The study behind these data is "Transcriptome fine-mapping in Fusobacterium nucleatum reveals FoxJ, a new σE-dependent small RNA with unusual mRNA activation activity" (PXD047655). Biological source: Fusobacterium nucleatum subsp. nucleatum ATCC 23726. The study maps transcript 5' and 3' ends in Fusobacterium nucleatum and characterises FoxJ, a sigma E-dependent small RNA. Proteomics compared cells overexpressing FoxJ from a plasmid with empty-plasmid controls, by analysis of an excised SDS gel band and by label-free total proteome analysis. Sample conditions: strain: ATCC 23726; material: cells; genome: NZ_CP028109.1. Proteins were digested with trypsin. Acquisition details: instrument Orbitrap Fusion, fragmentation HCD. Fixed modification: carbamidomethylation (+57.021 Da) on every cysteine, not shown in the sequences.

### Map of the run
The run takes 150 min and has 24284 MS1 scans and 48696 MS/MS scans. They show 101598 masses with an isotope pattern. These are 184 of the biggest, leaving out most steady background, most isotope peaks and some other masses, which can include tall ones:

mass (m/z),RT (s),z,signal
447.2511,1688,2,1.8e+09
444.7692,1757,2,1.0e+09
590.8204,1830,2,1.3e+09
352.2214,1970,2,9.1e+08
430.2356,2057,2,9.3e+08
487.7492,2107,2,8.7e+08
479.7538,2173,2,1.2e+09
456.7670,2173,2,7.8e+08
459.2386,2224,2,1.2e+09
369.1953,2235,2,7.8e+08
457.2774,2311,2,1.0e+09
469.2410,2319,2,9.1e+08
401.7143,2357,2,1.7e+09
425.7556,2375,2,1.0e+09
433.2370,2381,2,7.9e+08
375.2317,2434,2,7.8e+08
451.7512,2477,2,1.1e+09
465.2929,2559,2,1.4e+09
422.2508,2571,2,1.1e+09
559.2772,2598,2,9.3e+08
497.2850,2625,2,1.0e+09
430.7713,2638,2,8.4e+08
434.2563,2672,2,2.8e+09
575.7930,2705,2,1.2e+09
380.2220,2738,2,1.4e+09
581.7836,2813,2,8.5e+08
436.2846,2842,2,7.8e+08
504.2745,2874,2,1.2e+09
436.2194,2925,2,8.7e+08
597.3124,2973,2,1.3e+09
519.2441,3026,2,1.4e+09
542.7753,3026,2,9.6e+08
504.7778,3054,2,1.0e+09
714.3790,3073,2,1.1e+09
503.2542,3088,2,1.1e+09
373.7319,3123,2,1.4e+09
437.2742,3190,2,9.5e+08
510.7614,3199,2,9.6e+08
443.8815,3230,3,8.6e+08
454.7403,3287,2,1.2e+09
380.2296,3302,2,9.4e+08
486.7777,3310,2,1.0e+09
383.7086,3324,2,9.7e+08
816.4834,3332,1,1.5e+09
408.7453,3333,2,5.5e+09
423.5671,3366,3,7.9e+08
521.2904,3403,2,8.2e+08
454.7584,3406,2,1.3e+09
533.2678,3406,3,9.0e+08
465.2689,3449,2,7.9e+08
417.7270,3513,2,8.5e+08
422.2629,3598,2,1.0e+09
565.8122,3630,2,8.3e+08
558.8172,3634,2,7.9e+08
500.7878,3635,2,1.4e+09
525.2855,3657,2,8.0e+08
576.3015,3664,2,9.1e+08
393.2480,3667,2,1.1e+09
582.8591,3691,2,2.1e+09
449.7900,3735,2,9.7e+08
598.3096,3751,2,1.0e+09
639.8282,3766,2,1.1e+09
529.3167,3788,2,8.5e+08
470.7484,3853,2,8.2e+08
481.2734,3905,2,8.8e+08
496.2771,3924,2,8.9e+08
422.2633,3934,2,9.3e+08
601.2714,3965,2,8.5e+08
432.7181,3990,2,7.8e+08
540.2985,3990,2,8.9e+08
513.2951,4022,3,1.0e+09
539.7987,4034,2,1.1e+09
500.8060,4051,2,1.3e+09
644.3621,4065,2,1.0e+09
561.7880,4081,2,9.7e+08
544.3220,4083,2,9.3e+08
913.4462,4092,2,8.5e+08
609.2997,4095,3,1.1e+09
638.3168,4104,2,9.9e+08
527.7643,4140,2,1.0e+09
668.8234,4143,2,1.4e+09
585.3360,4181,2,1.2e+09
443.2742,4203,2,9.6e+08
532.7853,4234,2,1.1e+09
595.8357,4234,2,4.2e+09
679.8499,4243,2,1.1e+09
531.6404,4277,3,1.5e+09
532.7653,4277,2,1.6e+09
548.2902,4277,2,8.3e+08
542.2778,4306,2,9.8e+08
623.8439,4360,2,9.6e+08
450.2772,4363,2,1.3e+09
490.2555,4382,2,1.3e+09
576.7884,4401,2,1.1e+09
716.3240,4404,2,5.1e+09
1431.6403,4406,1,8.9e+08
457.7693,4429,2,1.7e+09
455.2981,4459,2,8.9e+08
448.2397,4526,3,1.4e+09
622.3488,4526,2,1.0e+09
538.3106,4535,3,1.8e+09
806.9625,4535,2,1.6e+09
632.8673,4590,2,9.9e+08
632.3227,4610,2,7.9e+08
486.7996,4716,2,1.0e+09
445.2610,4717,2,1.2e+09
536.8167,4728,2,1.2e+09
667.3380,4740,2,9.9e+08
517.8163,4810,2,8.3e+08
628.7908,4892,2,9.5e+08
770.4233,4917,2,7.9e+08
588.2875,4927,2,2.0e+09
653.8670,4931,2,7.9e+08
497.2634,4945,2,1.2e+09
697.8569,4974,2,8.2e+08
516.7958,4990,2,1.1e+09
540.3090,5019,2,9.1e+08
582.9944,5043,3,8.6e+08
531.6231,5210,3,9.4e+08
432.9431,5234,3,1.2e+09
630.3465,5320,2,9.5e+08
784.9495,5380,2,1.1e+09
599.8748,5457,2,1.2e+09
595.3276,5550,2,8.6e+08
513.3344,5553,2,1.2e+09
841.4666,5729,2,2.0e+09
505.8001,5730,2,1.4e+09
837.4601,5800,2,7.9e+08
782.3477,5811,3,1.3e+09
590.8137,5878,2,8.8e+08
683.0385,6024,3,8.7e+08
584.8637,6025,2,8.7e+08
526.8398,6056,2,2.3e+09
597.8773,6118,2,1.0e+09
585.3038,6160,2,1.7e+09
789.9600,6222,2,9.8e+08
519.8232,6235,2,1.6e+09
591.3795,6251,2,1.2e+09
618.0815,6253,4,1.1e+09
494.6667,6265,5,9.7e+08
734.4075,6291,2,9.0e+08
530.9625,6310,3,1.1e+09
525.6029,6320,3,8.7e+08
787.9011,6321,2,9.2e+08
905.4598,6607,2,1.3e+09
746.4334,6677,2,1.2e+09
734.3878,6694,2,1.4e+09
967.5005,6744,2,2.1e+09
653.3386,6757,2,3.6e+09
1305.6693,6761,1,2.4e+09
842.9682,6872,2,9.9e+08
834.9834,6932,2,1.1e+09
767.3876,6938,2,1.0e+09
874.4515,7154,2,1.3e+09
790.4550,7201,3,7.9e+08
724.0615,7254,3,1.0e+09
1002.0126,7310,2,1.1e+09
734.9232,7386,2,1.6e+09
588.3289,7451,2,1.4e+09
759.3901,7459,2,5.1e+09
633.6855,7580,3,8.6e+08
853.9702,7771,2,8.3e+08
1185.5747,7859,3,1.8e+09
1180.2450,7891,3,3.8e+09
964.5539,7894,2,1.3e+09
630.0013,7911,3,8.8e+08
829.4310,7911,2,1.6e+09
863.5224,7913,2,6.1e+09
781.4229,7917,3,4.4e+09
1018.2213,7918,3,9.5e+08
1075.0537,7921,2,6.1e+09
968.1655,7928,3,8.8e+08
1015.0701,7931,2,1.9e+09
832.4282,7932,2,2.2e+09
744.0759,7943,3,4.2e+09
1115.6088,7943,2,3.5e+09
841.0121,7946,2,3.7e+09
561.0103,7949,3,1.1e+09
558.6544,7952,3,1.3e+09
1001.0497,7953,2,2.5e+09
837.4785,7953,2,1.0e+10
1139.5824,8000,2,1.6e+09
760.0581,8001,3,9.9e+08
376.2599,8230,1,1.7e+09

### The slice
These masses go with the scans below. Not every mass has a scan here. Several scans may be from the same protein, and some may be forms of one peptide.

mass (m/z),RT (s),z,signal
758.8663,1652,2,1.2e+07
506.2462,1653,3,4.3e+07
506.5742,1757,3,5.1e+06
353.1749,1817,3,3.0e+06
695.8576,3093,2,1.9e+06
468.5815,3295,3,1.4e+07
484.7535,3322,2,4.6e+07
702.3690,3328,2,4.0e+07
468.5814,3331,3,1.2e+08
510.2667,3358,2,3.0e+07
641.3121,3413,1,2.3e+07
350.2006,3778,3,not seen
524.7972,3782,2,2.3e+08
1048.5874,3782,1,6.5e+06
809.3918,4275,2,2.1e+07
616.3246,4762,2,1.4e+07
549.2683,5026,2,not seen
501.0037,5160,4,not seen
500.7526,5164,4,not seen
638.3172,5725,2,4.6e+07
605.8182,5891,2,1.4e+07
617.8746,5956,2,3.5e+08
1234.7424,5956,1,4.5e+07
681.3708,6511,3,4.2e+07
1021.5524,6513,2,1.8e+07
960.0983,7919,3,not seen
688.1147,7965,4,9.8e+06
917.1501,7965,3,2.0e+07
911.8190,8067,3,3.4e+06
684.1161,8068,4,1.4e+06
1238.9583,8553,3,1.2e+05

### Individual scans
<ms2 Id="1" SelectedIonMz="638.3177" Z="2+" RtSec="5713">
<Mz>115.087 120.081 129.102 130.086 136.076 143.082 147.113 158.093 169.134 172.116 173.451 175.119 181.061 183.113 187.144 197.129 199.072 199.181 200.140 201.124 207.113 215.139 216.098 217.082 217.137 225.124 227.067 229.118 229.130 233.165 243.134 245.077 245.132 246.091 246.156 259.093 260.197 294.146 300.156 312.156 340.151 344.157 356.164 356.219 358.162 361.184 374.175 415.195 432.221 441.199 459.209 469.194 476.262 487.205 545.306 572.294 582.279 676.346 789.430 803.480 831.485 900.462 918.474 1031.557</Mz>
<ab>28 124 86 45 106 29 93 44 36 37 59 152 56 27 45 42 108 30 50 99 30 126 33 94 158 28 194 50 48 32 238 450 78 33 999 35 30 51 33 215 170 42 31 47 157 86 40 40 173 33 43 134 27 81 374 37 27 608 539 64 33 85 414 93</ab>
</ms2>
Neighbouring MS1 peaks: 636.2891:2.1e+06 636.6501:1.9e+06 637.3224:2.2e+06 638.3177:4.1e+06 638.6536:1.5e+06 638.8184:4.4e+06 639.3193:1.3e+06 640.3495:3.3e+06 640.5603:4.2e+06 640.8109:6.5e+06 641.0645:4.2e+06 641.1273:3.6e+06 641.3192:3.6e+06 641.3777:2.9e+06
Plausible peptides:
#1 EDIELMLADAR | near certain
From: Ferritin-like protein (HMPREF0397_0956, D5RCM1)
Peaks accounted for:
* 158.09 = y1-NH3
* 175.12 = y1
* 201.12 = internal DI-CO
* 215.14 = internal IE-CO
* 217.08 = a2
* 217.14 = internal LM-CO
* 225.12 = internal IE-H2O
* 227.07 = b2-H2O
* 229.12 = internal DI
* 229.13 = y2-NH3
* 243.13 = internal IE
* 245.08 = b2
* 245.13 = internal LM
* 246.16 = y2
* 300.16 = internal LAD
* 340.15 = b3-H2O
* 344.16 = y3-NH3
* 356.16 = internal ELM-H2O
* 356.22 = internal IEL
* 358.16 = b3
* 361.18 = y3
* 374.18 = internal ELM
* 415.20 = y4-NH3
* 432.22 = y4
* 459.21 = a4
* 469.19 = b4-H2O
* 487.21 = b4
* 545.31 = y5
* 582.28 = b5-H2O
* 676.35 = y6
* 789.43 = y7
* 900.46 = y8-H2O
* 918.47 = y8
* 1031.56 = y9

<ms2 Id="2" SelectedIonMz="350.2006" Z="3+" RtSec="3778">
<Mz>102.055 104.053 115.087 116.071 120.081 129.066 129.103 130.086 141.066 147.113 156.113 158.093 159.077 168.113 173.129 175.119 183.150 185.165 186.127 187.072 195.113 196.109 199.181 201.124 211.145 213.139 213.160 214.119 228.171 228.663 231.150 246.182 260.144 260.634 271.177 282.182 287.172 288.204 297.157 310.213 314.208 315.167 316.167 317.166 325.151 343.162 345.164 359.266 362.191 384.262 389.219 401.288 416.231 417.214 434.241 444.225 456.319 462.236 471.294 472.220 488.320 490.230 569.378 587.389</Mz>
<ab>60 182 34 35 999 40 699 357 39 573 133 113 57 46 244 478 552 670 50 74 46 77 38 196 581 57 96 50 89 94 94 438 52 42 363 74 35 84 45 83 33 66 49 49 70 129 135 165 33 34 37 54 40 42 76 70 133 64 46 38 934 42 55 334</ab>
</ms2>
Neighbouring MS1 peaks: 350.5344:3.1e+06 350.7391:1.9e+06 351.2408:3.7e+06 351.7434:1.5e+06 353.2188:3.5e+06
Plausible peptides:
#1 MKGEFPLVK | near certain
From: Ferritin-like protein (HMPREF0397_0956, D5RCM1)
Peaks accounted for:
* 102.06 = immonium E
* 104.05 = immonium M
* 120.08 = immonium F
* 129.10 = y1-H2O
* 130.09 = y1-NH3
* 147.11 = y1
* 228.17 = y2-H2O
* 228.66 = y4^2
* 246.18 = y2
* 260.14 = b2
* 297.16 = internal KGE-H2O
* 310.21 = internal PLV
* 315.17 = internal KGE
* 317.17 = b3
* 359.27 = y3
* 456.32 = y4
* 462.24 = internal KGEF

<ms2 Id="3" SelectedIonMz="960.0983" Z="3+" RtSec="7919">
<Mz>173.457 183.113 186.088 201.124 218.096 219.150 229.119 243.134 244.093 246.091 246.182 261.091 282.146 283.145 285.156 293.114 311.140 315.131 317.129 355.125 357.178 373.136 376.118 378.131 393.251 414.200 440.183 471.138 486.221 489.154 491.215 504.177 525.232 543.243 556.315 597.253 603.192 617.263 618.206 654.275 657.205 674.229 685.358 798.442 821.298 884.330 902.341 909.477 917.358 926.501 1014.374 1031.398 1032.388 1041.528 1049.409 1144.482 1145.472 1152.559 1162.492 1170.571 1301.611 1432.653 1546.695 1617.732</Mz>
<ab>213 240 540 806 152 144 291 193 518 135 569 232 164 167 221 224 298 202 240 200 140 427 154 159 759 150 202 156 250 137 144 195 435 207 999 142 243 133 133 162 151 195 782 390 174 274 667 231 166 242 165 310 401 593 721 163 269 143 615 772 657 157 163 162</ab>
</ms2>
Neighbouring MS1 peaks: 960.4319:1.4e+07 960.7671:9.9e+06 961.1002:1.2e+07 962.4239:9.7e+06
Plausible peptides:
#1 EVANEEDDFLVANMMEDQIEYFVK | near certain
From: Ferritin-like protein (HMPREF0397_0956, D5RCM1)
Peaks accounted for:
* 186.09 = internal AN
* 201.12 = a2
* 218.10 = internal NM-CO
* 229.12 = b2
* 243.13 = internal IE
* 244.09 = internal NE
* 246.09 = internal NM
* 246.18 = y2
* 261.09 = internal ME
* 282.15 = b3-H2O
* 283.15 = internal YF-CO
* 285.16 = internal VAN
* 293.11 = internal EY
* 311.14 = internal YF
* 315.13 = internal ANE
* 317.13 = internal ANM
* 355.13 = internal NEE-H2O
* 357.18 = internal DQI
* 373.14 = internal NEE
* 376.12 = internal MED
* 378.13 = internal DDF
* 393.25 = y3
* 414.20 = b4
* 440.18 = internal EYF
* 486.22 = internal EDQI
* 491.22 = internal DDFL
* 504.18 = internal MEDQ
* 525.23 = b5-H2O
* 543.24 = b5
* 556.32 = y4
* 654.28 = b6-H2O
* 685.36 = y5
* 798.44 = y6
* 884.33 = b8-H2O
* 902.34 = b8
* 909.48 = y7-NH3
* 926.50 = y7
* 1031.40 = b9-H2O
* 1032.39 = b9-NH3
* 1041.53 = y8
* 1049.41 = b9
* 1144.48 = b10-H2O
* 1145.47 = b10-NH3
* 1152.56 = y9-H2O
* 1162.49 = b10
* 1170.57 = y9
* 1301.61 = y10
* 1432.65 = y11
* 1546.70 = y12
* 1617.73 = y13

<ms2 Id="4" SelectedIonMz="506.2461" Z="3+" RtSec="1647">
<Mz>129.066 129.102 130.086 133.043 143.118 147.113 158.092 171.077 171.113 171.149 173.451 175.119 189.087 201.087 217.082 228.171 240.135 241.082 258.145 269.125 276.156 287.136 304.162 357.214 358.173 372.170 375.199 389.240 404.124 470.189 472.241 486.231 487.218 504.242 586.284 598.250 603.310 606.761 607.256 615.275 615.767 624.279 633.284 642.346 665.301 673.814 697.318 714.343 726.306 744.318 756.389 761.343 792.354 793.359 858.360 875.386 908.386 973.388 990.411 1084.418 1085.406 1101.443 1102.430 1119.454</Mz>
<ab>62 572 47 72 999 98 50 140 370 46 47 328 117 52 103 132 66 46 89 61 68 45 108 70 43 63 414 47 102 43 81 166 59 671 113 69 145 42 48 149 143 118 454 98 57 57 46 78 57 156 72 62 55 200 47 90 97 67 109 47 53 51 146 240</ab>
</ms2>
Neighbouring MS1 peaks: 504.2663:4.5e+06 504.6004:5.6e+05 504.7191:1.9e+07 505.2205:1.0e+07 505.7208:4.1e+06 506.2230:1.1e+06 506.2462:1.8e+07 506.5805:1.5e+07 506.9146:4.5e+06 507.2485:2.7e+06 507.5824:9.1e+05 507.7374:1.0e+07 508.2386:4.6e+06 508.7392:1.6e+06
Plausible peptides:
#1 AVVKEDNQEEAER | near certain
From: Sodium pump decarboxylase, gamma subunit (HMPREF0397_0763, D5RC28)
Peaks accounted for:
* 143.12 = a2
* 158.09 = y1-NH3
* 171.11 = b2
* 175.12 = y1
* 201.09 = internal EA
* 228.17 = internal VK
* 240.14 = internal KE-H2O
* 258.15 = internal KE
* 287.14 = y2-NH3
* 304.16 = y2
* 357.21 = internal VKE
* 358.17 = y3-NH3
* 372.17 = y6-H2O^2
* 375.20 = y3
* 472.24 = internal VKED
* 486.23 = y4-H2O
* 487.22 = y4-NH3
* 504.24 = y4
* 615.28 = y5-H2O
* 615.77 = y10-NH3^2
* 624.28 = y10^2
* 633.28 = y5
* 642.35 = b6
* 665.30 = y11-NH3^2
* 673.81 = y11^2
* 714.34 = y12-H2O^2
* 744.32 = y6-NH3
* 756.39 = b7
* 761.34 = y6
* 858.36 = y7-NH3
* 875.39 = y7
* 973.39 = y8-NH3
* 990.41 = y8
* 1101.44 = y9-H2O
* 1102.43 = y9-NH3
* 1119.45 = y9

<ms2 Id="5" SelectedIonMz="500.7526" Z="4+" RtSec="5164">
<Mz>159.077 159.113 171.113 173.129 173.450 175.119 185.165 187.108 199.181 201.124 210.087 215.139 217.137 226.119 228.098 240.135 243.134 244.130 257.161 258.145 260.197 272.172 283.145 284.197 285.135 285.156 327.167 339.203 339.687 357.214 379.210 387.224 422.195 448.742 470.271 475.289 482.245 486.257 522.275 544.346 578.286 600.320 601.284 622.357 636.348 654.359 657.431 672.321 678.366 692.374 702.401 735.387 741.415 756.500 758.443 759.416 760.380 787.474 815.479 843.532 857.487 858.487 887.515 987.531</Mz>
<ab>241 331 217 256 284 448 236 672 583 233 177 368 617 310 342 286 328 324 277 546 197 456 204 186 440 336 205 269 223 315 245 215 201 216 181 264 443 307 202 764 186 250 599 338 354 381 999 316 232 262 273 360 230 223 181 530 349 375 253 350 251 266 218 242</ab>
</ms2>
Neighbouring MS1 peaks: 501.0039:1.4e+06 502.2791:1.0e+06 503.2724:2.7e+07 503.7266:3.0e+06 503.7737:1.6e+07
Plausible peptides:
#1 DKIEDAEGVFHHFSIQK | near certain
From: CBS domain protein (HMPREF0397_0486, D5RBA1)
Peaks accounted for:
* 226.12 = b2-H2O
* 244.13 = b2
* 257.16 = y2-H2O
* 258.15 = y2-NH3
* 339.20 = b3-H2O
* 357.21 = b3
* 422.20 = internal FHH
* 448.74 = y7^2
* 475.29 = y4
* 486.26 = b4
* 522.28 = y8^2
* 600.32 = y10^2
* 601.28 = b5
* 622.36 = y5
* 672.32 = b6
* 759.42 = y6

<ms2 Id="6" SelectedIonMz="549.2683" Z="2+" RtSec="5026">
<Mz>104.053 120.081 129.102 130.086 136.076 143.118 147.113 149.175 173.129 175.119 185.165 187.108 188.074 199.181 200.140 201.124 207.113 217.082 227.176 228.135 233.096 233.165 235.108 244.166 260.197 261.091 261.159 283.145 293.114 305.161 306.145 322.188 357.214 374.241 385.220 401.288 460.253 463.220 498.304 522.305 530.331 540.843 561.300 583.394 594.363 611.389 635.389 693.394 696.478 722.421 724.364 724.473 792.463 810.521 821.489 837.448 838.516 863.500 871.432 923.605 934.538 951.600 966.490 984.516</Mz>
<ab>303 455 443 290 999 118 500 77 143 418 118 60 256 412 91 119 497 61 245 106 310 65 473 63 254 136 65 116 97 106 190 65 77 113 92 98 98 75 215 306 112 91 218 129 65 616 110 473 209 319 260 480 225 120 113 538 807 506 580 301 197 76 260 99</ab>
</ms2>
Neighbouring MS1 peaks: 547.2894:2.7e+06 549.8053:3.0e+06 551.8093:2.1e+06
Plausible peptides:
#1 MEDSISIFR | near certain
From: CBS domain protein (HMPREF0397_0486, D5RBA1)
Peaks accounted for:
* 104.05 = immonium M
* 120.08 = immonium F
* 175.12 = y1
* 233.10 = a2
* 261.09 = b2
* 305.16 = y2-NH3
* 322.19 = y2
* 522.31 = y4
* 635.39 = y5
* 722.42 = y6
* 837.45 = y7
* 966.49 = y8

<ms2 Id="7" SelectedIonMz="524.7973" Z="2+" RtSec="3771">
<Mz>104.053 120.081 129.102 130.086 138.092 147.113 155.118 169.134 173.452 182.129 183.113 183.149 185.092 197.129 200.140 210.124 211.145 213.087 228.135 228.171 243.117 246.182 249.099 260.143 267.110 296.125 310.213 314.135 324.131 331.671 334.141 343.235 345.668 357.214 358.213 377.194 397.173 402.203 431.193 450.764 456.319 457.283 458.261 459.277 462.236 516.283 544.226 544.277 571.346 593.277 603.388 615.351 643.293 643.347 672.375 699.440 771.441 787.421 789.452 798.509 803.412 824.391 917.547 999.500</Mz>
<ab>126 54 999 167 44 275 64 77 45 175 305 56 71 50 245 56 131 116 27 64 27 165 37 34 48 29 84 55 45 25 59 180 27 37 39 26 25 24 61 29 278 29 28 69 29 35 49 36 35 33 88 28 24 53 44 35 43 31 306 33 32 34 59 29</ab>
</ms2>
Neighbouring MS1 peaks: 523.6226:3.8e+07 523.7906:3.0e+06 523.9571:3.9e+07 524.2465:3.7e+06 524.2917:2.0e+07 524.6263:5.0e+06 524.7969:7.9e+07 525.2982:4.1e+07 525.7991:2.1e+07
Same neutral mass as scan 2, in a different charge state and at about the same time. The peaks in common include scan 2's b2, y1, y2 and y4.
Plausible peptides:
#1 MKGEFPLVK | near certain
From: Ferritin-like protein (HMPREF0397_0956, D5RCM1)
Peaks accounted for:
* 104.05 = immonium M
* 120.08 = immonium F
* 129.10 = y1-H2O
* 130.09 = y1-NH3
* 147.11 = y1
* 228.17 = y2-H2O
* 243.12 = b2-NH3
* 246.18 = y2
* 260.14 = b2
* 310.21 = internal PLV
* 334.14 = internal GEF
* 345.67 = b6^2
* 358.21 = internal FPL
* 431.19 = internal GEFP
* 450.76 = y8-NH3^2
* 456.32 = y4
* 457.28 = internal FPLV
* 459.28 = y8^2
* 462.24 = internal KGEF
* 516.28 = precursor-NH3^2
* 593.28 = b5
* 603.39 = y5
* 771.44 = y7-H2O
* 789.45 = y7
* 803.41 = b7
* 917.55 = y8

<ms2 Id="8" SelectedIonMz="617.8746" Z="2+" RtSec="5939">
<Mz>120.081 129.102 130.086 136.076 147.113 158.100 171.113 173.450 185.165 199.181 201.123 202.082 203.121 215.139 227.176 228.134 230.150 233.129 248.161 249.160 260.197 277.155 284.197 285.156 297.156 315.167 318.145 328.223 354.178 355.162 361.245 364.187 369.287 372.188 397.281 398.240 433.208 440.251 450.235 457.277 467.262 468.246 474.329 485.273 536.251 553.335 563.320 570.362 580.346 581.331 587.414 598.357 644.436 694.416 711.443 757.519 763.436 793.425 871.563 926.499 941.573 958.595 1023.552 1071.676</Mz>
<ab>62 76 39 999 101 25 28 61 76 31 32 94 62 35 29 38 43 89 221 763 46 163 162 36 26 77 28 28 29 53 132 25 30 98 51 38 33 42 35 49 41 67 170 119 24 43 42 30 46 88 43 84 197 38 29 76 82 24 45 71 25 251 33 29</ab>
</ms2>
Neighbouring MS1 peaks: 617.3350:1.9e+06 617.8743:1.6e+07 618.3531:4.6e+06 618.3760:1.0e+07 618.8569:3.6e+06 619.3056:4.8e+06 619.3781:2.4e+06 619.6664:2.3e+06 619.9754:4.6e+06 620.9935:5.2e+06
Plausible peptides:
#1 YLSNLGILITK | near certain
From: Ferritin-like protein (HMPREF0397_0956, D5RCM1)
Peaks accounted for:
* 129.10 = y1-H2O
* 130.09 = y1-NH3
* 136.08 = immonium Y
* 147.11 = y1
* 171.11 = internal LG
* 199.18 = internal IL-CO
* 201.12 = internal LS
* 202.08 = internal SN
* 215.14 = internal IT
* 227.18 = internal IL
* 228.13 = internal NL
* 230.15 = y2-H2O
* 248.16 = y2
* 249.16 = a2
* 277.16 = b2
* 284.20 = internal LGI
* 285.16 = internal NLG
* 297.16 = internal LSN-H2O
* 315.17 = internal LSN
* 328.22 = internal LIT
* 361.25 = y3
* 364.19 = b3
* 372.19 = internal SNLG
* 397.28 = internal LGIL
* 398.24 = internal NLGI
* 474.33 = y4
* 587.41 = y5
* 644.44 = y6
* 757.52 = y7
* 871.56 = y8
* 941.57 = y9-NH3
* 958.60 = y9
* 1071.68 = y10

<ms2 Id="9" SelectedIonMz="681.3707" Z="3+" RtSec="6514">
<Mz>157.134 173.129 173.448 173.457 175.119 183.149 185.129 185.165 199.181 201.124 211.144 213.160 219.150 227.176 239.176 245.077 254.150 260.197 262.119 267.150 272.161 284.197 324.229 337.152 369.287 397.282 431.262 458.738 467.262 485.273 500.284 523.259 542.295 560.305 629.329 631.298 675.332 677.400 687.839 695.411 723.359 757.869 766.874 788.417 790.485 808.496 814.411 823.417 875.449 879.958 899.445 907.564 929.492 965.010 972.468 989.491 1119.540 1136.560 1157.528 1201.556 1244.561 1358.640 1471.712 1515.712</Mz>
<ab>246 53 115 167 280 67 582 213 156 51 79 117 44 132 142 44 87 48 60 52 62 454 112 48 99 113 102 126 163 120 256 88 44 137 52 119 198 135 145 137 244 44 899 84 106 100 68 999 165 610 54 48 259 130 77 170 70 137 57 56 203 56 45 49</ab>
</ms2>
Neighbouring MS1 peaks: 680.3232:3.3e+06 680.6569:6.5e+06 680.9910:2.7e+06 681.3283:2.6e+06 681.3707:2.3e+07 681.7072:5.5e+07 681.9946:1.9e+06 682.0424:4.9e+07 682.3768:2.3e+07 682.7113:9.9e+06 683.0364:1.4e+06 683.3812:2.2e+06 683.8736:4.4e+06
Plausible peptides:
#1 LAVIISAISEEMREPVER | near certain
From: Sodium pump decarboxylase, gamma subunit (HMPREF0397_0763, D5RC28)
Peaks accounted for:
* 157.13 = a2
* 173.13 = internal IS-CO
* 175.12 = y1
* 185.13 = b2
* 185.17 = internal VI-CO
* 199.18 = internal II-CO
* 201.12 = internal IS
* 213.16 = internal VI
* 227.18 = internal II
* 254.15 = internal ISA-H2O
* 272.16 = internal ISA
* 284.20 = b3
* 369.29 = a4
* 397.28 = b4
* 458.74 = y7^2
* 500.28 = y4
* 523.26 = y8^2
* 629.33 = y5
* 631.30 = y10^2
* 687.84 = y11^2
* 723.36 = y12^2
* 757.87 = y13-H2O^2
* 766.87 = y13^2
* 814.41 = y14-H2O^2
* 823.42 = y14^2
* 879.96 = y15^2
* 899.45 = y7-NH3
* 929.49 = y16^2
* 965.01 = y17^2
* 1157.53 = y9-NH3
* 1244.56 = y10-NH3
* 1515.71 = y13-NH3
Probably co-isolated: ENKLPIIVFNSLDEGNLK, 3+, precursor 681.71. Ions: y2 260.20, y4 431.26, b4 485.27, y5 560.31, y6 675.33, b6 695.41, y7 788.42, b7 808.50, y8 875.45, b8 907.56, y9 989.49, y10 1136.56

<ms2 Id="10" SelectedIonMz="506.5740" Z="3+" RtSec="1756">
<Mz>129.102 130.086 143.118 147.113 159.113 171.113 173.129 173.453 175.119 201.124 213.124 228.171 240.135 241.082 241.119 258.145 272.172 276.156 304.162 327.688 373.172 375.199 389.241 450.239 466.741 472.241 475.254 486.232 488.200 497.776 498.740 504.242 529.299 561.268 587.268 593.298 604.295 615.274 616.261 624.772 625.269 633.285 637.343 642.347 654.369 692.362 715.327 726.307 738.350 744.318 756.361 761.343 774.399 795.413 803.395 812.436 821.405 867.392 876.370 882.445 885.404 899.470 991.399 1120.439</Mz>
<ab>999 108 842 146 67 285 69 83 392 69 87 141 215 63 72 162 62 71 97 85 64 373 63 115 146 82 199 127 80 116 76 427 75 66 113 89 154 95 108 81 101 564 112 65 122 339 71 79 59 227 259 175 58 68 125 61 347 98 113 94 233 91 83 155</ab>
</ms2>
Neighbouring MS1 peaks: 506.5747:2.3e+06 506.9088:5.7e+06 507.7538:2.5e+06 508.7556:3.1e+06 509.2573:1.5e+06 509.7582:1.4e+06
Compared with scan 4, this peptide measures about 0.98 Da heavier. Shared peaks include scan 4's b2, b6, y1, y2, y3, y4, y5 and y6. Shifted by that mass, divided by the ion's charge: that scan's y7 to 876.37, y8 to 991.40, y9 to 1120.44, y10^2 to 624.77.
Plausible peptides:
#1 AVVKEDN[Deamidated]QEEAER | near certain
From: Sodium pump decarboxylase, gamma subunit (HMPREF0397_0763, D5RC28)
Peaks accounted for:
* 143.12 = a2
* 171.11 = b2
* 175.12 = y1
* 228.17 = internal VK
* 240.14 = internal KE-H2O
* 258.15 = internal KE
* 304.16 = y2
* 373.17 = internal KED
* 375.20 = y3
* 472.24 = internal VKED
* 486.23 = y4-H2O
* 488.20 = internal KEDN[Deamidated]
* 498.74 = b9-H2O^2
* 504.24 = y4
* 615.27 = y5-H2O
* 616.26 = y5-NH3
* 624.77 = y10^2
* 625.27 = y10^2 isotope
* 633.29 = y5
* 642.35 = b6
* 715.33 = y12-NH3^2
* 744.32 = y6-NH3
* 761.34 = y6
* 876.37 = y7
* 991.40 = y8
* 1120.44 = y9

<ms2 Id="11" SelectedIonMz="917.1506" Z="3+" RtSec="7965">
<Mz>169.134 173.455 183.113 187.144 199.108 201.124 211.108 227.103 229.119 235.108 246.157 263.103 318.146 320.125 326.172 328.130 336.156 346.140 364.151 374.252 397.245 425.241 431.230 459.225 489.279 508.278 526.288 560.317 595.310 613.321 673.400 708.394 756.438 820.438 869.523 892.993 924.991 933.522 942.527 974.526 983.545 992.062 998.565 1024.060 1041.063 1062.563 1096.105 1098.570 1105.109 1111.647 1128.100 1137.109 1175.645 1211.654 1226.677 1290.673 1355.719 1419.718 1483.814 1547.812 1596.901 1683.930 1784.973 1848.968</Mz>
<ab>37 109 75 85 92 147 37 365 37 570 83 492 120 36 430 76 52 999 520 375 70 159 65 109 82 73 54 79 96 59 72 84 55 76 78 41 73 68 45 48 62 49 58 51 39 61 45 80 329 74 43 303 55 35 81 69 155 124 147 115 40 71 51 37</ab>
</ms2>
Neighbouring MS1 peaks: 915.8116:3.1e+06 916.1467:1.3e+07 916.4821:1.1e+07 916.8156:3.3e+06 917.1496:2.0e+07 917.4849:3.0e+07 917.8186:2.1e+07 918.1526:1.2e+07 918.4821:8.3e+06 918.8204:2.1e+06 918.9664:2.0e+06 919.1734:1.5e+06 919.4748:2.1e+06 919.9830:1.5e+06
Plausible peptides:
#1 DFTIPEVVTSIKEDIELM[Oxidation]LADARK | near certain
From: Ferritin-like protein (HMPREF0397_0956, D5RCM1)
Peaks accounted for:
* 183.11 = internal VT-H2O
* 199.11 = internal PE-CO
* 201.12 = internal VT
* 211.11 = internal EV-H2O
* 227.10 = internal PE
* 229.12 = internal EV
* 235.11 = a2
* 263.10 = b2
* 326.17 = internal PEV
* 336.16 = a3
* 346.14 = b3-H2O
* 364.15 = b3
* 374.25 = y3
* 425.24 = internal PEVV
* 459.23 = b4-H2O
* 489.28 = y4
* 526.29 = internal PEVVT
* 560.32 = y5
* 613.32 = internal PEVVTS
* 673.40 = y6
* 756.44 = y7-CH4SO
* 820.44 = y7
* 869.52 = y8-CH4SO
* 892.99 = y16-CH4SO^2
* 924.99 = y16^2
* 933.52 = y8
* 942.53 = y17-CH4SO^2
* 974.53 = y17^2
* 992.06 = y18-CH4SO^2
* 998.57 = y9-CH4SO
* 1024.06 = y18^2
* 1062.56 = y9
* 1105.11 = y20-CH4SO^2
* 1111.65 = y10-CH4SO
* 1128.10 = y20-H2O^2
* 1137.11 = y20^2
* 1175.65 = y10
* 1226.68 = y11-CH4SO
* 1290.67 = y11
* 1355.72 = y12-CH4SO
* 1419.72 = y12
* 1483.81 = y13-CH4SO
* 1547.81 = y13
* 1596.90 = y14-CH4SO
* 1683.93 = y15-CH4SO
* 1784.97 = y16-CH4SO
* 1848.97 = y16

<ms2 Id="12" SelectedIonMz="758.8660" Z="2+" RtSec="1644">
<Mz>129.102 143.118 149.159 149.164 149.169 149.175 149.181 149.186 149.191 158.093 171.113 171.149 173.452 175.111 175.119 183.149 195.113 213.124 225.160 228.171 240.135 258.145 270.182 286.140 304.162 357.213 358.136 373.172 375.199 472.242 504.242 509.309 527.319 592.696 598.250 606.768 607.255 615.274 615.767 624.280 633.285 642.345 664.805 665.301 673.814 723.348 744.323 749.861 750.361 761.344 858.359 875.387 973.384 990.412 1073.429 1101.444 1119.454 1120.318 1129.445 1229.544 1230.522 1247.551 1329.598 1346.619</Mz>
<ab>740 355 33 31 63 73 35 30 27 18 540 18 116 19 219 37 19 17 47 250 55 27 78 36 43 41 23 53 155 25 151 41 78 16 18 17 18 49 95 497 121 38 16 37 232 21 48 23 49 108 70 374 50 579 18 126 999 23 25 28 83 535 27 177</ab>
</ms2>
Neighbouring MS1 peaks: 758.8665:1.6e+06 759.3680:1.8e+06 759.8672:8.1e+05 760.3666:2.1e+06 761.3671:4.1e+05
The same neutral mass as scan 4, at another charge and at about the same time. Recurring here: scan 4's y4, y5, y6, y7, y8, y9, y10^2 and y11^2.
Plausible peptides:
#1 AVVKEDNQEEAER | near certain
From: Sodium pump decarboxylase, gamma subunit (HMPREF0397_0763, D5RC28)
Peaks accounted for:
* 143.12 = a2
* 158.09 = y1-NH3
* 171.11 = b2
* 175.12 = y1
* 228.17 = internal VK
* 240.14 = internal KE-H2O
* 258.15 = internal KE
* 270.18 = b3
* 304.16 = y2
* 357.21 = internal VKE
* 358.14 = internal DNQ
* 373.17 = internal KED
* 375.20 = y3
* 472.24 = internal VKED
* 504.24 = y4
* 509.31 = b5-H2O
* 527.32 = b5
* 615.27 = y5-H2O
* 615.77 = y10-NH3^2
* 624.28 = y10^2
* 633.29 = y5
* 642.35 = b6
* 664.81 = y11-H2O^2
* 665.30 = y11-NH3^2
* 673.81 = y11^2
* 723.35 = y12^2
* 744.32 = y6-NH3
* 749.86 = precursor-H2O^2
* 761.34 = y6
* 858.36 = y7-NH3
* 875.39 = y7
* 973.38 = y8-NH3
* 990.41 = y8
* 1101.44 = y9-H2O
* 1119.45 = y9
* 1229.54 = y10-H2O
* 1230.52 = y10-NH3
* 1247.55 = y10
* 1329.60 = y11-NH3
* 1346.62 = y11

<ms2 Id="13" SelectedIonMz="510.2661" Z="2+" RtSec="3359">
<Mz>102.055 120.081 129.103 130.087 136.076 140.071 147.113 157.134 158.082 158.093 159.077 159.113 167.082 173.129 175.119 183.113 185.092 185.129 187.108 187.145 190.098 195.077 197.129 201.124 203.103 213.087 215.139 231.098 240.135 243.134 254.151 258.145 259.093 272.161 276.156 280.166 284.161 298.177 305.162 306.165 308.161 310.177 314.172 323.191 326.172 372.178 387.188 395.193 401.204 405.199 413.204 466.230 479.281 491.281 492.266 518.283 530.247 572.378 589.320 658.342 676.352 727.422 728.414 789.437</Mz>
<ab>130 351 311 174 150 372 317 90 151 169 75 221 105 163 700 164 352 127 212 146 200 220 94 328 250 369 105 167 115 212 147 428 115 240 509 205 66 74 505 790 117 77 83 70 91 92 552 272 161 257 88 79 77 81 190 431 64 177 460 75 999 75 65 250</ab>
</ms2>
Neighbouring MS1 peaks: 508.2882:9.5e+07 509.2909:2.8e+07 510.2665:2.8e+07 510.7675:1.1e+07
Plausible peptides:
#1 ETLSALEEK | near certain
From: Transporter, MotA/TolQ/ExbB proton channel family protein (HMPREF0397_1028, D5RCU3)
Peaks accounted for:
* 102.06 = a1
* 129.10 = y1-H2O
* 130.09 = y1-NH3
* 147.11 = y1
* 203.10 = a2
* 213.09 = b2-H2O
* 231.10 = b2
* 254.15 = internal LSA-H2O
* 258.15 = y2-H2O
* 272.16 = internal LSA
* 276.16 = y2
* 314.17 = internal ALE
* 326.17 = b3-H2O
* 372.18 = internal LEE
* 387.19 = y3-H2O
* 401.20 = internal SALE
* 405.20 = y3
* 413.20 = b4-H2O
* 518.28 = y4
* 589.32 = y5
* 658.34 = y6-H2O
* 676.35 = y6
* 789.44 = y7

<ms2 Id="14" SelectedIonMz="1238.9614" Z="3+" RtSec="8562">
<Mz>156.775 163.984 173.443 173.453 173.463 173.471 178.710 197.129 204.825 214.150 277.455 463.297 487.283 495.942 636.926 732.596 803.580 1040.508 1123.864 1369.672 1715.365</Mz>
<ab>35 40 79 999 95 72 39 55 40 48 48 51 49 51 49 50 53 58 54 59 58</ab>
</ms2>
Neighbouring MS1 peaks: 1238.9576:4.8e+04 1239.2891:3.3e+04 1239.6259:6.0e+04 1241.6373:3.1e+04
Plausible peptides: not identified

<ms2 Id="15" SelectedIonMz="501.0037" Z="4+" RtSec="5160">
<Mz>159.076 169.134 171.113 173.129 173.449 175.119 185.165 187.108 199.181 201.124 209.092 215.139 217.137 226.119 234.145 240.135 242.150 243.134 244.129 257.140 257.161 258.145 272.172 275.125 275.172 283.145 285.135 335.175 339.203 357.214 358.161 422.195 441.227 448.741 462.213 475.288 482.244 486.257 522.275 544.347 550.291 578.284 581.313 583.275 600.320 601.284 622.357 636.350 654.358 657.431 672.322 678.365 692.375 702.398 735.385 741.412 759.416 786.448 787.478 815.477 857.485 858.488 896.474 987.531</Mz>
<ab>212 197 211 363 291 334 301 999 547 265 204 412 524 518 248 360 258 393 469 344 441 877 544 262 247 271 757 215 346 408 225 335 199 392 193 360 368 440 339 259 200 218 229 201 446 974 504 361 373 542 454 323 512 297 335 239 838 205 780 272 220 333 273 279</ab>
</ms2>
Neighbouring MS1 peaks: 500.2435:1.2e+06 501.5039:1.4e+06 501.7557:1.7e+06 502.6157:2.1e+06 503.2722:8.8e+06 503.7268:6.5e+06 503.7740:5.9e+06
Plausible peptides:
#1 DKIEDAEGVFHHFSIQK via the M+1 peak | near certain
From: CBS domain protein (HMPREF0397_0486, D5RBA1)
Peaks accounted for:
* 226.12 = b2-H2O
* 244.13 = b2
* 257.16 = y2-H2O
* 258.15 = y2-NH3
* 275.17 = y2
* 339.20 = b3-H2O
* 357.21 = b3
* 358.16 = internal IED
* 422.20 = internal FHH
* 441.23 = internal GVFH
* 448.74 = y7^2
* 475.29 = y4
* 486.26 = b4
* 522.28 = y8^2
* 583.28 = b5-H2O
* 600.32 = y10^2
* 601.28 = b5
* 622.36 = y5
* 672.32 = b6
* 741.41 = y6-H2O
* 759.42 = y6
* 896.47 = y7

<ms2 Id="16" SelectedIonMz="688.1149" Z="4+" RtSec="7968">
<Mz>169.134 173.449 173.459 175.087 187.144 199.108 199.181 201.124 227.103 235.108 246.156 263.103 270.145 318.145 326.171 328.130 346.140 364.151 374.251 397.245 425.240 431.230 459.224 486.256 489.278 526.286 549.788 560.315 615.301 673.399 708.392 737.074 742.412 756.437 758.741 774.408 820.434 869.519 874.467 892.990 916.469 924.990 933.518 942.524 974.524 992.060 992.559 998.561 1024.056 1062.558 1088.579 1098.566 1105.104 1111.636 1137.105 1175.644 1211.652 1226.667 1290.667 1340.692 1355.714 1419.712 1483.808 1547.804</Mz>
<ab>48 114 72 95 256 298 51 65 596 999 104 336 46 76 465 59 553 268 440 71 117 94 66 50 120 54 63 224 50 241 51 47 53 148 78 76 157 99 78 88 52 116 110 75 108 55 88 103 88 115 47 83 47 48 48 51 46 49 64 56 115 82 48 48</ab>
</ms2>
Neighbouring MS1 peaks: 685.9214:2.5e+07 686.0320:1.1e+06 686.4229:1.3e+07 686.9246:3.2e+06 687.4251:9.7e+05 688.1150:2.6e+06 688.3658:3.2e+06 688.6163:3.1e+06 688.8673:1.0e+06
The same neutral mass as scan 11, at another charge and at about the same time. Recurring here: scan 11's y10, y11, y12, y13, y16^2, y17^2, y18^2 and y20^2.
Plausible peptides:
#1 DFTIPEVVTSIKEDIELM[Oxidation]LADARK | near certain
From: Ferritin-like protein (HMPREF0397_0956, D5RCM1)
Peaks accounted for:
* 199.11 = internal PE-CO
* 201.12 = internal VT
* 227.10 = internal PE
* 235.11 = a2
* 263.10 = b2
* 326.17 = internal PEV
* 346.14 = b3-H2O
* 364.15 = b3
* 374.25 = y3
* 425.24 = internal PEVV
* 459.22 = b4-H2O
* 486.26 = internal IKED
* 489.28 = y4
* 526.29 = internal PEVVT
* 560.32 = y5
* 673.40 = y6
* 742.41 = y13-CH4SO^2
* 756.44 = y7-CH4SO
* 774.41 = y13^2
* 820.43 = y7
* 869.52 = y8-CH4SO
* 874.47 = y15^2
* 892.99 = y16-CH4SO^2
* 916.47 = y16-NH3^2
* 924.99 = y16^2
* 933.52 = y8
* 942.52 = y17-CH4SO^2
* 974.52 = y17^2
* 992.06 = y18-CH4SO^2
* 992.56 = y18-CH4SO^2 isotope
* 998.56 = y9-CH4SO
* 1024.06 = y18^2
* 1062.56 = y9
* 1088.58 = y19^2
* 1105.10 = y20-CH4SO^2
* 1137.11 = y20^2
* 1175.64 = y10
* 1226.67 = y11-CH4SO
* 1290.67 = y11
* 1355.71 = y12-CH4SO
* 1419.71 = y12
* 1483.81 = y13-CH4SO
* 1547.80 = y13

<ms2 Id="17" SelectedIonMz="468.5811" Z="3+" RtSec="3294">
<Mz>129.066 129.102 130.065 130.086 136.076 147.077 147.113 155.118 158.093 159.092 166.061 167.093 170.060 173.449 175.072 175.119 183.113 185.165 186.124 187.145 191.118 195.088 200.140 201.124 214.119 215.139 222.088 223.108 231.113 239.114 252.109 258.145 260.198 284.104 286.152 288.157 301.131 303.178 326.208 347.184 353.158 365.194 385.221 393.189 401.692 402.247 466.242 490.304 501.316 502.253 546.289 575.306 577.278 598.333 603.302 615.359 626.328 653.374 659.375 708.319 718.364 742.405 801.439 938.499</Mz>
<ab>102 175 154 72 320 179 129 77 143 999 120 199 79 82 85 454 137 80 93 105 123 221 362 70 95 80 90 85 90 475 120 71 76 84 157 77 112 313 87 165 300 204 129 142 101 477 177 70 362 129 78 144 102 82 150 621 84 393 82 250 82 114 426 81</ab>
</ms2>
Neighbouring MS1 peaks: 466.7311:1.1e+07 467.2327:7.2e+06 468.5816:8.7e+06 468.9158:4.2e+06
Plausible peptides:
#1 THNLHWNVVGAR | near certain
From: Ferritin-like protein (HMPREF0397_0956, D5RCM1)
Peaks accounted for:
* 129.07 = internal GA
* 158.09 = y1-NH3
* 159.09 = immonium W
* 175.12 = y1
* 186.12 = internal NV-CO
* 214.12 = internal NV
* 239.11 = b2
* 252.11 = internal HN
* 286.15 = y3-NH3
* 301.13 = internal WN
* 303.18 = y3
* 353.16 = b3
* 365.19 = internal HNL
* 385.22 = y4-NH3
* 402.25 = y4
* 466.24 = b4
* 501.32 = y5
* 502.25 = internal HNLH
* 575.31 = a5
* 598.33 = y6-NH3
* 603.30 = b5
* 615.36 = y6
* 801.44 = y7
* 938.50 = y8

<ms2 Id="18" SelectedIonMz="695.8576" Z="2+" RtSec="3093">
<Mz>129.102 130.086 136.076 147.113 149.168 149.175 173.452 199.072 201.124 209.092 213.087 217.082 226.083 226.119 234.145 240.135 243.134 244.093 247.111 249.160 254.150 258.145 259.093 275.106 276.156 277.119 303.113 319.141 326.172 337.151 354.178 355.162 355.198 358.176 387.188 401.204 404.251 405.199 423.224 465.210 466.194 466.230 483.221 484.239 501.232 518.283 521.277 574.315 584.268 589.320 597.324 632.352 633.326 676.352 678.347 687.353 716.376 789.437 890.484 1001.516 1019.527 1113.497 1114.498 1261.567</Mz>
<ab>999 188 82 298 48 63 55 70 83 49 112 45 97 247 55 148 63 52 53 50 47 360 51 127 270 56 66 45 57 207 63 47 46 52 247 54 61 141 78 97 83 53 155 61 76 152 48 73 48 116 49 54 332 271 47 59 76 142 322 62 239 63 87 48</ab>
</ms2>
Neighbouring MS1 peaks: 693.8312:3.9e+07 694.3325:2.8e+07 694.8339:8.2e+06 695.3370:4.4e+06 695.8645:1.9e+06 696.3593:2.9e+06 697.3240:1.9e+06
Relative to scan 13, the neutral mass is about 371.18 Da heavier. Shared peaks include that scan's y1, y2, y3, y4, y5, y6 and y7.
Plausible peptides:
#1 ENKETLSALEEK | near certain
From: Transporter, MotA/TolQ/ExbB proton channel family protein (HMPREF0397_1028, D5RCU3)
Peaks accounted for:
* 129.10 = y1-H2O
* 130.09 = y1-NH3
* 147.11 = y1
* 201.12 = internal LS
* 226.08 = b2-H2O
* 243.13 = internal LE
* 244.09 = b2
* 258.15 = y2-H2O
* 259.09 = internal EE
* 276.16 = y2
* 354.18 = b3-H2O
* 355.16 = b3-NH3
* 387.19 = y3-H2O
* 401.20 = internal SALE
* 405.20 = y3
* 483.22 = b4-H2O
* 501.23 = b4
* 518.28 = y4
* 574.32 = y10^2
* 584.27 = b5-H2O
* 589.32 = y5
* 676.35 = y6
* 789.44 = y7
* 890.48 = y8
* 1001.52 = y9-H2O
* 1019.53 = y9

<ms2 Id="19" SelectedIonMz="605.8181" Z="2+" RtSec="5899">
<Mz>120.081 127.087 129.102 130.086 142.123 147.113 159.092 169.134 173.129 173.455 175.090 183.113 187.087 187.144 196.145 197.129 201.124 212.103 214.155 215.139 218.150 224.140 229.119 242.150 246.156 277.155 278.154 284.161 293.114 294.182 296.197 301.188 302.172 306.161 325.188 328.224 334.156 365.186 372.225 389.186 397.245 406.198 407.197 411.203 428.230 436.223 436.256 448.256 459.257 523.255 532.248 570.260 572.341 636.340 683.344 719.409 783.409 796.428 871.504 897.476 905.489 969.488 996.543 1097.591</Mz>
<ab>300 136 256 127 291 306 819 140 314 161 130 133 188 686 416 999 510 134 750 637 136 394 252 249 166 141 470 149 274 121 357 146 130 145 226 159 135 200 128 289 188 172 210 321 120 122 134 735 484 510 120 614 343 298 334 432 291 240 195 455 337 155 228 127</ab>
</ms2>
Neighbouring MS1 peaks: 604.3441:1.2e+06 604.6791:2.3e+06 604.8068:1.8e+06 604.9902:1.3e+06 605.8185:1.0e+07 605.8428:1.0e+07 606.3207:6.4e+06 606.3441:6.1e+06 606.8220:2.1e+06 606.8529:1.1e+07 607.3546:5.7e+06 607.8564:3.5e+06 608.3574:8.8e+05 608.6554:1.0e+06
Plausible peptides:
#1 QLWFISAM[Oxidation]AK | near certain
From: Ferritin-like protein (HMPREF0397_0956, D5RCM1)
Peaks accounted for:
* 120.08 = immonium F
* 129.10 = y1-H2O
* 130.09 = y1-NH3
* 147.11 = y1
* 159.09 = immonium W
* 201.12 = y2-NH3
* 214.16 = a2
* 218.15 = y2
* 224.14 = b2-H2O
* 242.15 = b2
* 301.19 = y3-CH4SO
* 365.19 = y3
* 372.23 = y4-CH4SO
* 411.20 = b3-NH3
* 428.23 = b3
* 436.22 = y4
* 459.26 = y5-CH4SO
* 523.26 = y5
* 572.34 = y6-CH4SO
* 636.34 = y6
* 719.41 = y7-CH4SO
* 783.41 = y7
* 905.49 = y8-CH4SO
* 969.49 = y8
Probably co-isolated: ITVTLIYEMK, 2+, precursor 605.84. Ions: b2 215.14, y2 278.15, y3 407.20, y4 570.26, y5 683.34, y6 796.43, y7 897.48, y8 996.54, y9 1097.59

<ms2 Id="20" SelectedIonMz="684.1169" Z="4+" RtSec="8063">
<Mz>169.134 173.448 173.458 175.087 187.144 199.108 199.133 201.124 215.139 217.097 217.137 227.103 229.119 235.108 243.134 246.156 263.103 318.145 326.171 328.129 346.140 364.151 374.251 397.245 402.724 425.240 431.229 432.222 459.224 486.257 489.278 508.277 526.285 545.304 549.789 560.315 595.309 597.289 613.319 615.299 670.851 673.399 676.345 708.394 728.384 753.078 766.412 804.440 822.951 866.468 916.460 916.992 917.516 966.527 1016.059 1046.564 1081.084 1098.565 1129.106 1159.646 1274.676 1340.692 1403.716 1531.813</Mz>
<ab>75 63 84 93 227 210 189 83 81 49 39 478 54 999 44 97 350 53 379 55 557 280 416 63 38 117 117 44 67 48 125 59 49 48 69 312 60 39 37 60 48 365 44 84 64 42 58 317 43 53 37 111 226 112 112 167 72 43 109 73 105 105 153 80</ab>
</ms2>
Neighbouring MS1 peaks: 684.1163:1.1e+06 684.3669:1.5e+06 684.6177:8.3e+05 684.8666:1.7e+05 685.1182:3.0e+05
Against scan 11, this peptide measures about 15.99 Da lighter. The peaks in common include that scan's b2, b3, y3, y4, y5 and y6. Shifted by that mass: scan 11's y7 to 804.44, y8 to 917.52, y9 to 1046.56, y10 to 1159.65, y11 to 1274.68.
Plausible peptides:
#1 DFTIPEVVTSIKEDIELMLADARK | near certain
From: Ferritin-like protein (HMPREF0397_0956, D5RCM1)
Peaks accounted for:
* 187.14 = internal TI-CO
* 199.11 = internal PE-CO
* 201.12 = internal VT
* 215.14 = internal TI
* 227.10 = internal PE
* 229.12 = internal EV
* 235.11 = a2
* 243.13 = internal IE
* 263.10 = b2
* 326.17 = internal PEV
* 346.14 = b3-H2O
* 364.15 = b3
* 374.25 = y3
* 402.72 = y7^2
* 425.24 = internal PEVV
* 459.22 = b4-H2O
* 486.26 = internal IKED
* 489.28 = y4
* 526.29 = internal PEVVT
* 560.32 = y5
* 613.32 = internal PEVVTS
* 673.40 = y6
* 753.08 = y20^3
* 766.41 = y13^2
* 804.44 = y7
* 822.95 = y14^2
* 866.47 = y15^2
* 916.99 = y16^2
* 917.52 = y8
* 966.53 = y17^2
* 1016.06 = y18^2
* 1046.56 = y9
* 1129.11 = y20^2
* 1159.65 = y10
* 1274.68 = y11
* 1403.72 = y12
* 1531.81 = y13

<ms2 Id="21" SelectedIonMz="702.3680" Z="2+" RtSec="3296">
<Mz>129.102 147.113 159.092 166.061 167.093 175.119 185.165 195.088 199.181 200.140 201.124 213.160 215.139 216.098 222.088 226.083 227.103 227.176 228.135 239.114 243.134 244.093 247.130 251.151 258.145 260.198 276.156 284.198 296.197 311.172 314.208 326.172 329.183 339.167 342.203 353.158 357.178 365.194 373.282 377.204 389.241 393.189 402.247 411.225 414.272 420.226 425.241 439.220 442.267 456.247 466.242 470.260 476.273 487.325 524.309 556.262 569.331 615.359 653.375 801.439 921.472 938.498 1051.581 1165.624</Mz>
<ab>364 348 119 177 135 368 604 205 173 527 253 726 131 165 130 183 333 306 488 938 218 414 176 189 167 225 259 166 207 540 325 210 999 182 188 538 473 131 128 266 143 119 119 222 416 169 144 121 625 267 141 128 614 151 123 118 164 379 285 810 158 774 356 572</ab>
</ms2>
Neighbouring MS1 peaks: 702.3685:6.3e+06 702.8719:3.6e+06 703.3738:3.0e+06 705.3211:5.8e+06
The same neutral mass as scan 17, at another charge and at about the same time. Shared peaks include that scan's b2, b3, b4, y1, y4, y6, y7 and y8.
Plausible peptides:
#1 THNLHWNVVGAR | near certain
From: Ferritin-like protein (HMPREF0397_0956, D5RCM1)
Peaks accounted for:
* 159.09 = immonium W
* 175.12 = y1
* 228.14 = internal VGA
* 239.11 = b2
* 353.16 = b3
* 365.19 = internal HNL
* 402.25 = y4
* 466.24 = b4
* 615.36 = y6
* 801.44 = y7
* 921.47 = y8-NH3
* 938.50 = y8
* 1051.58 = y9
* 1165.62 = y10

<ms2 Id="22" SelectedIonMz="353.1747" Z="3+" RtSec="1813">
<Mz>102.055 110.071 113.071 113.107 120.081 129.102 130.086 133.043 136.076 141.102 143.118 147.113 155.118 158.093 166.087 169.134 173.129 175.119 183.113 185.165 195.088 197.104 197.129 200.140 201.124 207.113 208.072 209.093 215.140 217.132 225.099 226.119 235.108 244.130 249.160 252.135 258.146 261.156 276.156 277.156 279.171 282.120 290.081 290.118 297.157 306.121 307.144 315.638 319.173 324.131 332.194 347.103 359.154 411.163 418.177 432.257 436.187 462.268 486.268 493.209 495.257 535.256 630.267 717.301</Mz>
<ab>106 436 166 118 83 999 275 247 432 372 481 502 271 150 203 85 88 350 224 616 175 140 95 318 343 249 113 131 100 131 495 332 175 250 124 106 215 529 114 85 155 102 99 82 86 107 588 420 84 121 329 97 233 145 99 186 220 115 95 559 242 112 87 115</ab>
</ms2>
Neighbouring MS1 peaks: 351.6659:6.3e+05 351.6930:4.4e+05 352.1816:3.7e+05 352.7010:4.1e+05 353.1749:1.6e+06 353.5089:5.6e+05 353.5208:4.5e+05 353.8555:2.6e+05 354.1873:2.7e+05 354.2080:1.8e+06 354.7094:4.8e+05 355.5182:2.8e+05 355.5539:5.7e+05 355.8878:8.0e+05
Plausible peptides:
#1 NLISHGECK | near certain
From: CBS domain protein (HMPREF0397_0486, D5RBA1)
Peaks accounted for:
* 102.06 = immonium E
* 110.07 = immonium H
* 129.10 = y1-H2O
* 130.09 = y1-NH3
* 133.04 = immonium C(cam)
* 147.11 = y1
* 200.14 = a2
* 282.12 = internal SHG
* 290.12 = y2-NH3
* 306.12 = internal HGE-H2O
* 307.14 = y2
* 315.64 = y5^2
* 324.13 = internal HGE
* 347.10 = internal GEC
* 359.15 = y6^2
* 411.16 = internal SHGE
* 418.18 = y3-H2O
* 436.19 = y3
* 493.21 = y4
* 630.27 = y5
* 717.30 = y6

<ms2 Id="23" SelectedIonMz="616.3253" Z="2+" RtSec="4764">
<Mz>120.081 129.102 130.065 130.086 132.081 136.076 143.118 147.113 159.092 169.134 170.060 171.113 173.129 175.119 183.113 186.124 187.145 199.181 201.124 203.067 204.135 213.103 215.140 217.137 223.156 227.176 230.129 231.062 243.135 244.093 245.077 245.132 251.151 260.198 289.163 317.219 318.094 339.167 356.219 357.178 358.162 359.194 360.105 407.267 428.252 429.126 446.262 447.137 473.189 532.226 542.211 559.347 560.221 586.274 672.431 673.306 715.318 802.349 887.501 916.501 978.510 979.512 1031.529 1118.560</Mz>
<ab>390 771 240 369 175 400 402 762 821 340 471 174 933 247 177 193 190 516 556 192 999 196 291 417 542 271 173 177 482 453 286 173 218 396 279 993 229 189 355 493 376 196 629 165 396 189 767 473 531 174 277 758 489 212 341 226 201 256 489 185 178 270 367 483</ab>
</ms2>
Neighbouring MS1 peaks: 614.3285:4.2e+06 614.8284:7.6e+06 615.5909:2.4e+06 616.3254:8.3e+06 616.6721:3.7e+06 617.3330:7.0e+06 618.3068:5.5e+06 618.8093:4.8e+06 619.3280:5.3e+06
Plausible peptides:
#1 LSDDEIIEIGK | near certain
From: CBS domain protein (HMPREF0397_0486, D5RBA1)
Peaks accounted for:
* 129.10 = y1-H2O
* 130.09 = y1-NH3
* 147.11 = y1
* 173.13 = a2
* 183.11 = b2-H2O
* 186.12 = y2-H2O
* 201.12 = b2
* 204.14 = y2
* 317.22 = y3
* 318.09 = internal SDD
* 356.22 = internal EII
* 358.16 = internal DEI
* 360.11 = internal DDE
* 428.25 = y4-H2O
* 446.26 = y4
* 447.14 = internal SDDE
* 473.19 = internal DDEI
* 532.23 = a5
* 542.21 = b5-H2O
* 559.35 = y5
* 560.22 = b5
* 672.43 = y6
* 673.31 = b6
* 916.50 = y8
* 1031.53 = y9
* 1118.56 = y10

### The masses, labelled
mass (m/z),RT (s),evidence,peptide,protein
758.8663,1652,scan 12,AVVKEDNQEEAER,"Sodium pump decarboxylase, gamma subunit (D5RC28)"
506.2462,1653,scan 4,AVVKEDNQEEAER,"Sodium pump decarboxylase, gamma subunit (D5RC28)"
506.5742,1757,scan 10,AVVKEDN[Deamidated]QEEAER,"Sodium pump decarboxylase, gamma subunit (D5RC28)"
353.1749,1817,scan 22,NLISHGECK,CBS domain protein (D5RBA1)
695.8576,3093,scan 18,ENKETLSALEEK,"Transporter, MotA/TolQ/ExbB proton channel family protein (D5RCU3)"
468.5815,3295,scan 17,THNLHWNVVGAR,Ferritin-like protein (D5RCM1)
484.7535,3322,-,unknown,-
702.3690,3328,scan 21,THNLHWNVVGAR,Ferritin-like protein (D5RCM1)
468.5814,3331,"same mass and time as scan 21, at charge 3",THNLHWNVVGAR,Ferritin-like protein (D5RCM1)
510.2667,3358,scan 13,ETLSALEEK,"Transporter, MotA/TolQ/ExbB proton channel family protein (D5RCU3)"
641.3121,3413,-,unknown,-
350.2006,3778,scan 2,MKGEFPLVK,Ferritin-like protein (D5RCM1)
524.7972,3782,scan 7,MKGEFPLVK,Ferritin-like protein (D5RCM1)
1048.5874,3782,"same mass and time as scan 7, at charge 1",MKGEFPLVK,Ferritin-like protein (D5RCM1)
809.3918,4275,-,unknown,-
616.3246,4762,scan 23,LSDDEIIEIGK,CBS domain protein (D5RBA1)
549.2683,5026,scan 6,MEDSISIFR,CBS domain protein (D5RBA1)
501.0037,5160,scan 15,DKIEDAEGVFHHFSIQK via the M+1 peak,CBS domain protein (D5RBA1)
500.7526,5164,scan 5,DKIEDAEGVFHHFSIQK,CBS domain protein (D5RBA1)
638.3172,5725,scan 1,EDIELMLADAR,Ferritin-like protein (D5RCM1)
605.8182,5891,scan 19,QLWFISAM[Oxidation]AK,Ferritin-like protein (D5RCM1)
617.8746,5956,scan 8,YLSNLGILITK,Ferritin-like protein (D5RCM1)
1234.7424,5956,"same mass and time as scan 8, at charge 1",YLSNLGILITK,Ferritin-like protein (D5RCM1)
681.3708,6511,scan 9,LAVIISAISEEMREPVER,"Sodium pump decarboxylase, gamma subunit (D5RC28)"
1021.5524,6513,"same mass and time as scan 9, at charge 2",LAVIISAISEEMREPVER,"Sodium pump decarboxylase, gamma subunit (D5RC28)"
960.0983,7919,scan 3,EVANEEDDFLVANMMEDQIEYFVK,Ferritin-like protein (D5RCM1)
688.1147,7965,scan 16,DFTIPEVVTSIKEDIELM[Oxidation]LADARK,Ferritin-like protein (D5RCM1)
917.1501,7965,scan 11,DFTIPEVVTSIKEDIELM[Oxidation]LADARK,Ferritin-like protein (D5RCM1)
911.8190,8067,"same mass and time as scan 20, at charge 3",DFTIPEVVTSIKEDIELMLADARK,Ferritin-like protein (D5RCM1)
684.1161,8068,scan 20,DFTIPEVVTSIKEDIELMLADARK,Ferritin-like protein (D5RCM1)
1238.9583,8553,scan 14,unknown,-

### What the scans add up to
- Scans 1, 2, 3, 7, 8, 11, 16, 17, 19, 20 and 21: 7 peptides of Ferritin-like protein (HMPREF0397_0956, D5RCM1). These scans cover residues 10-32, 60-68, 85-108 and 111-144 of its 144 residues.
- Scans 4, 9, 10 and 12: 2 peptides of Sodium pump decarboxylase, gamma subunit (HMPREF0397_0763, D5RC28). These scans cover residues 67-97 of its 106 residues.
- Scans 5, 6, 15, 22 and 23: 4 peptides of CBS domain protein (HMPREF0397_0486, D5RBA1). These scans cover residues 15-23, 37-53, 70-78 and 162-172 of its 246 residues.
- Scans 13 and 18: 2 peptides of Transporter, MotA/TolQ/ExbB proton channel family protein (HMPREF0397_1028, D5RCU3). These scans cover residues 84-95 of its 203 residues.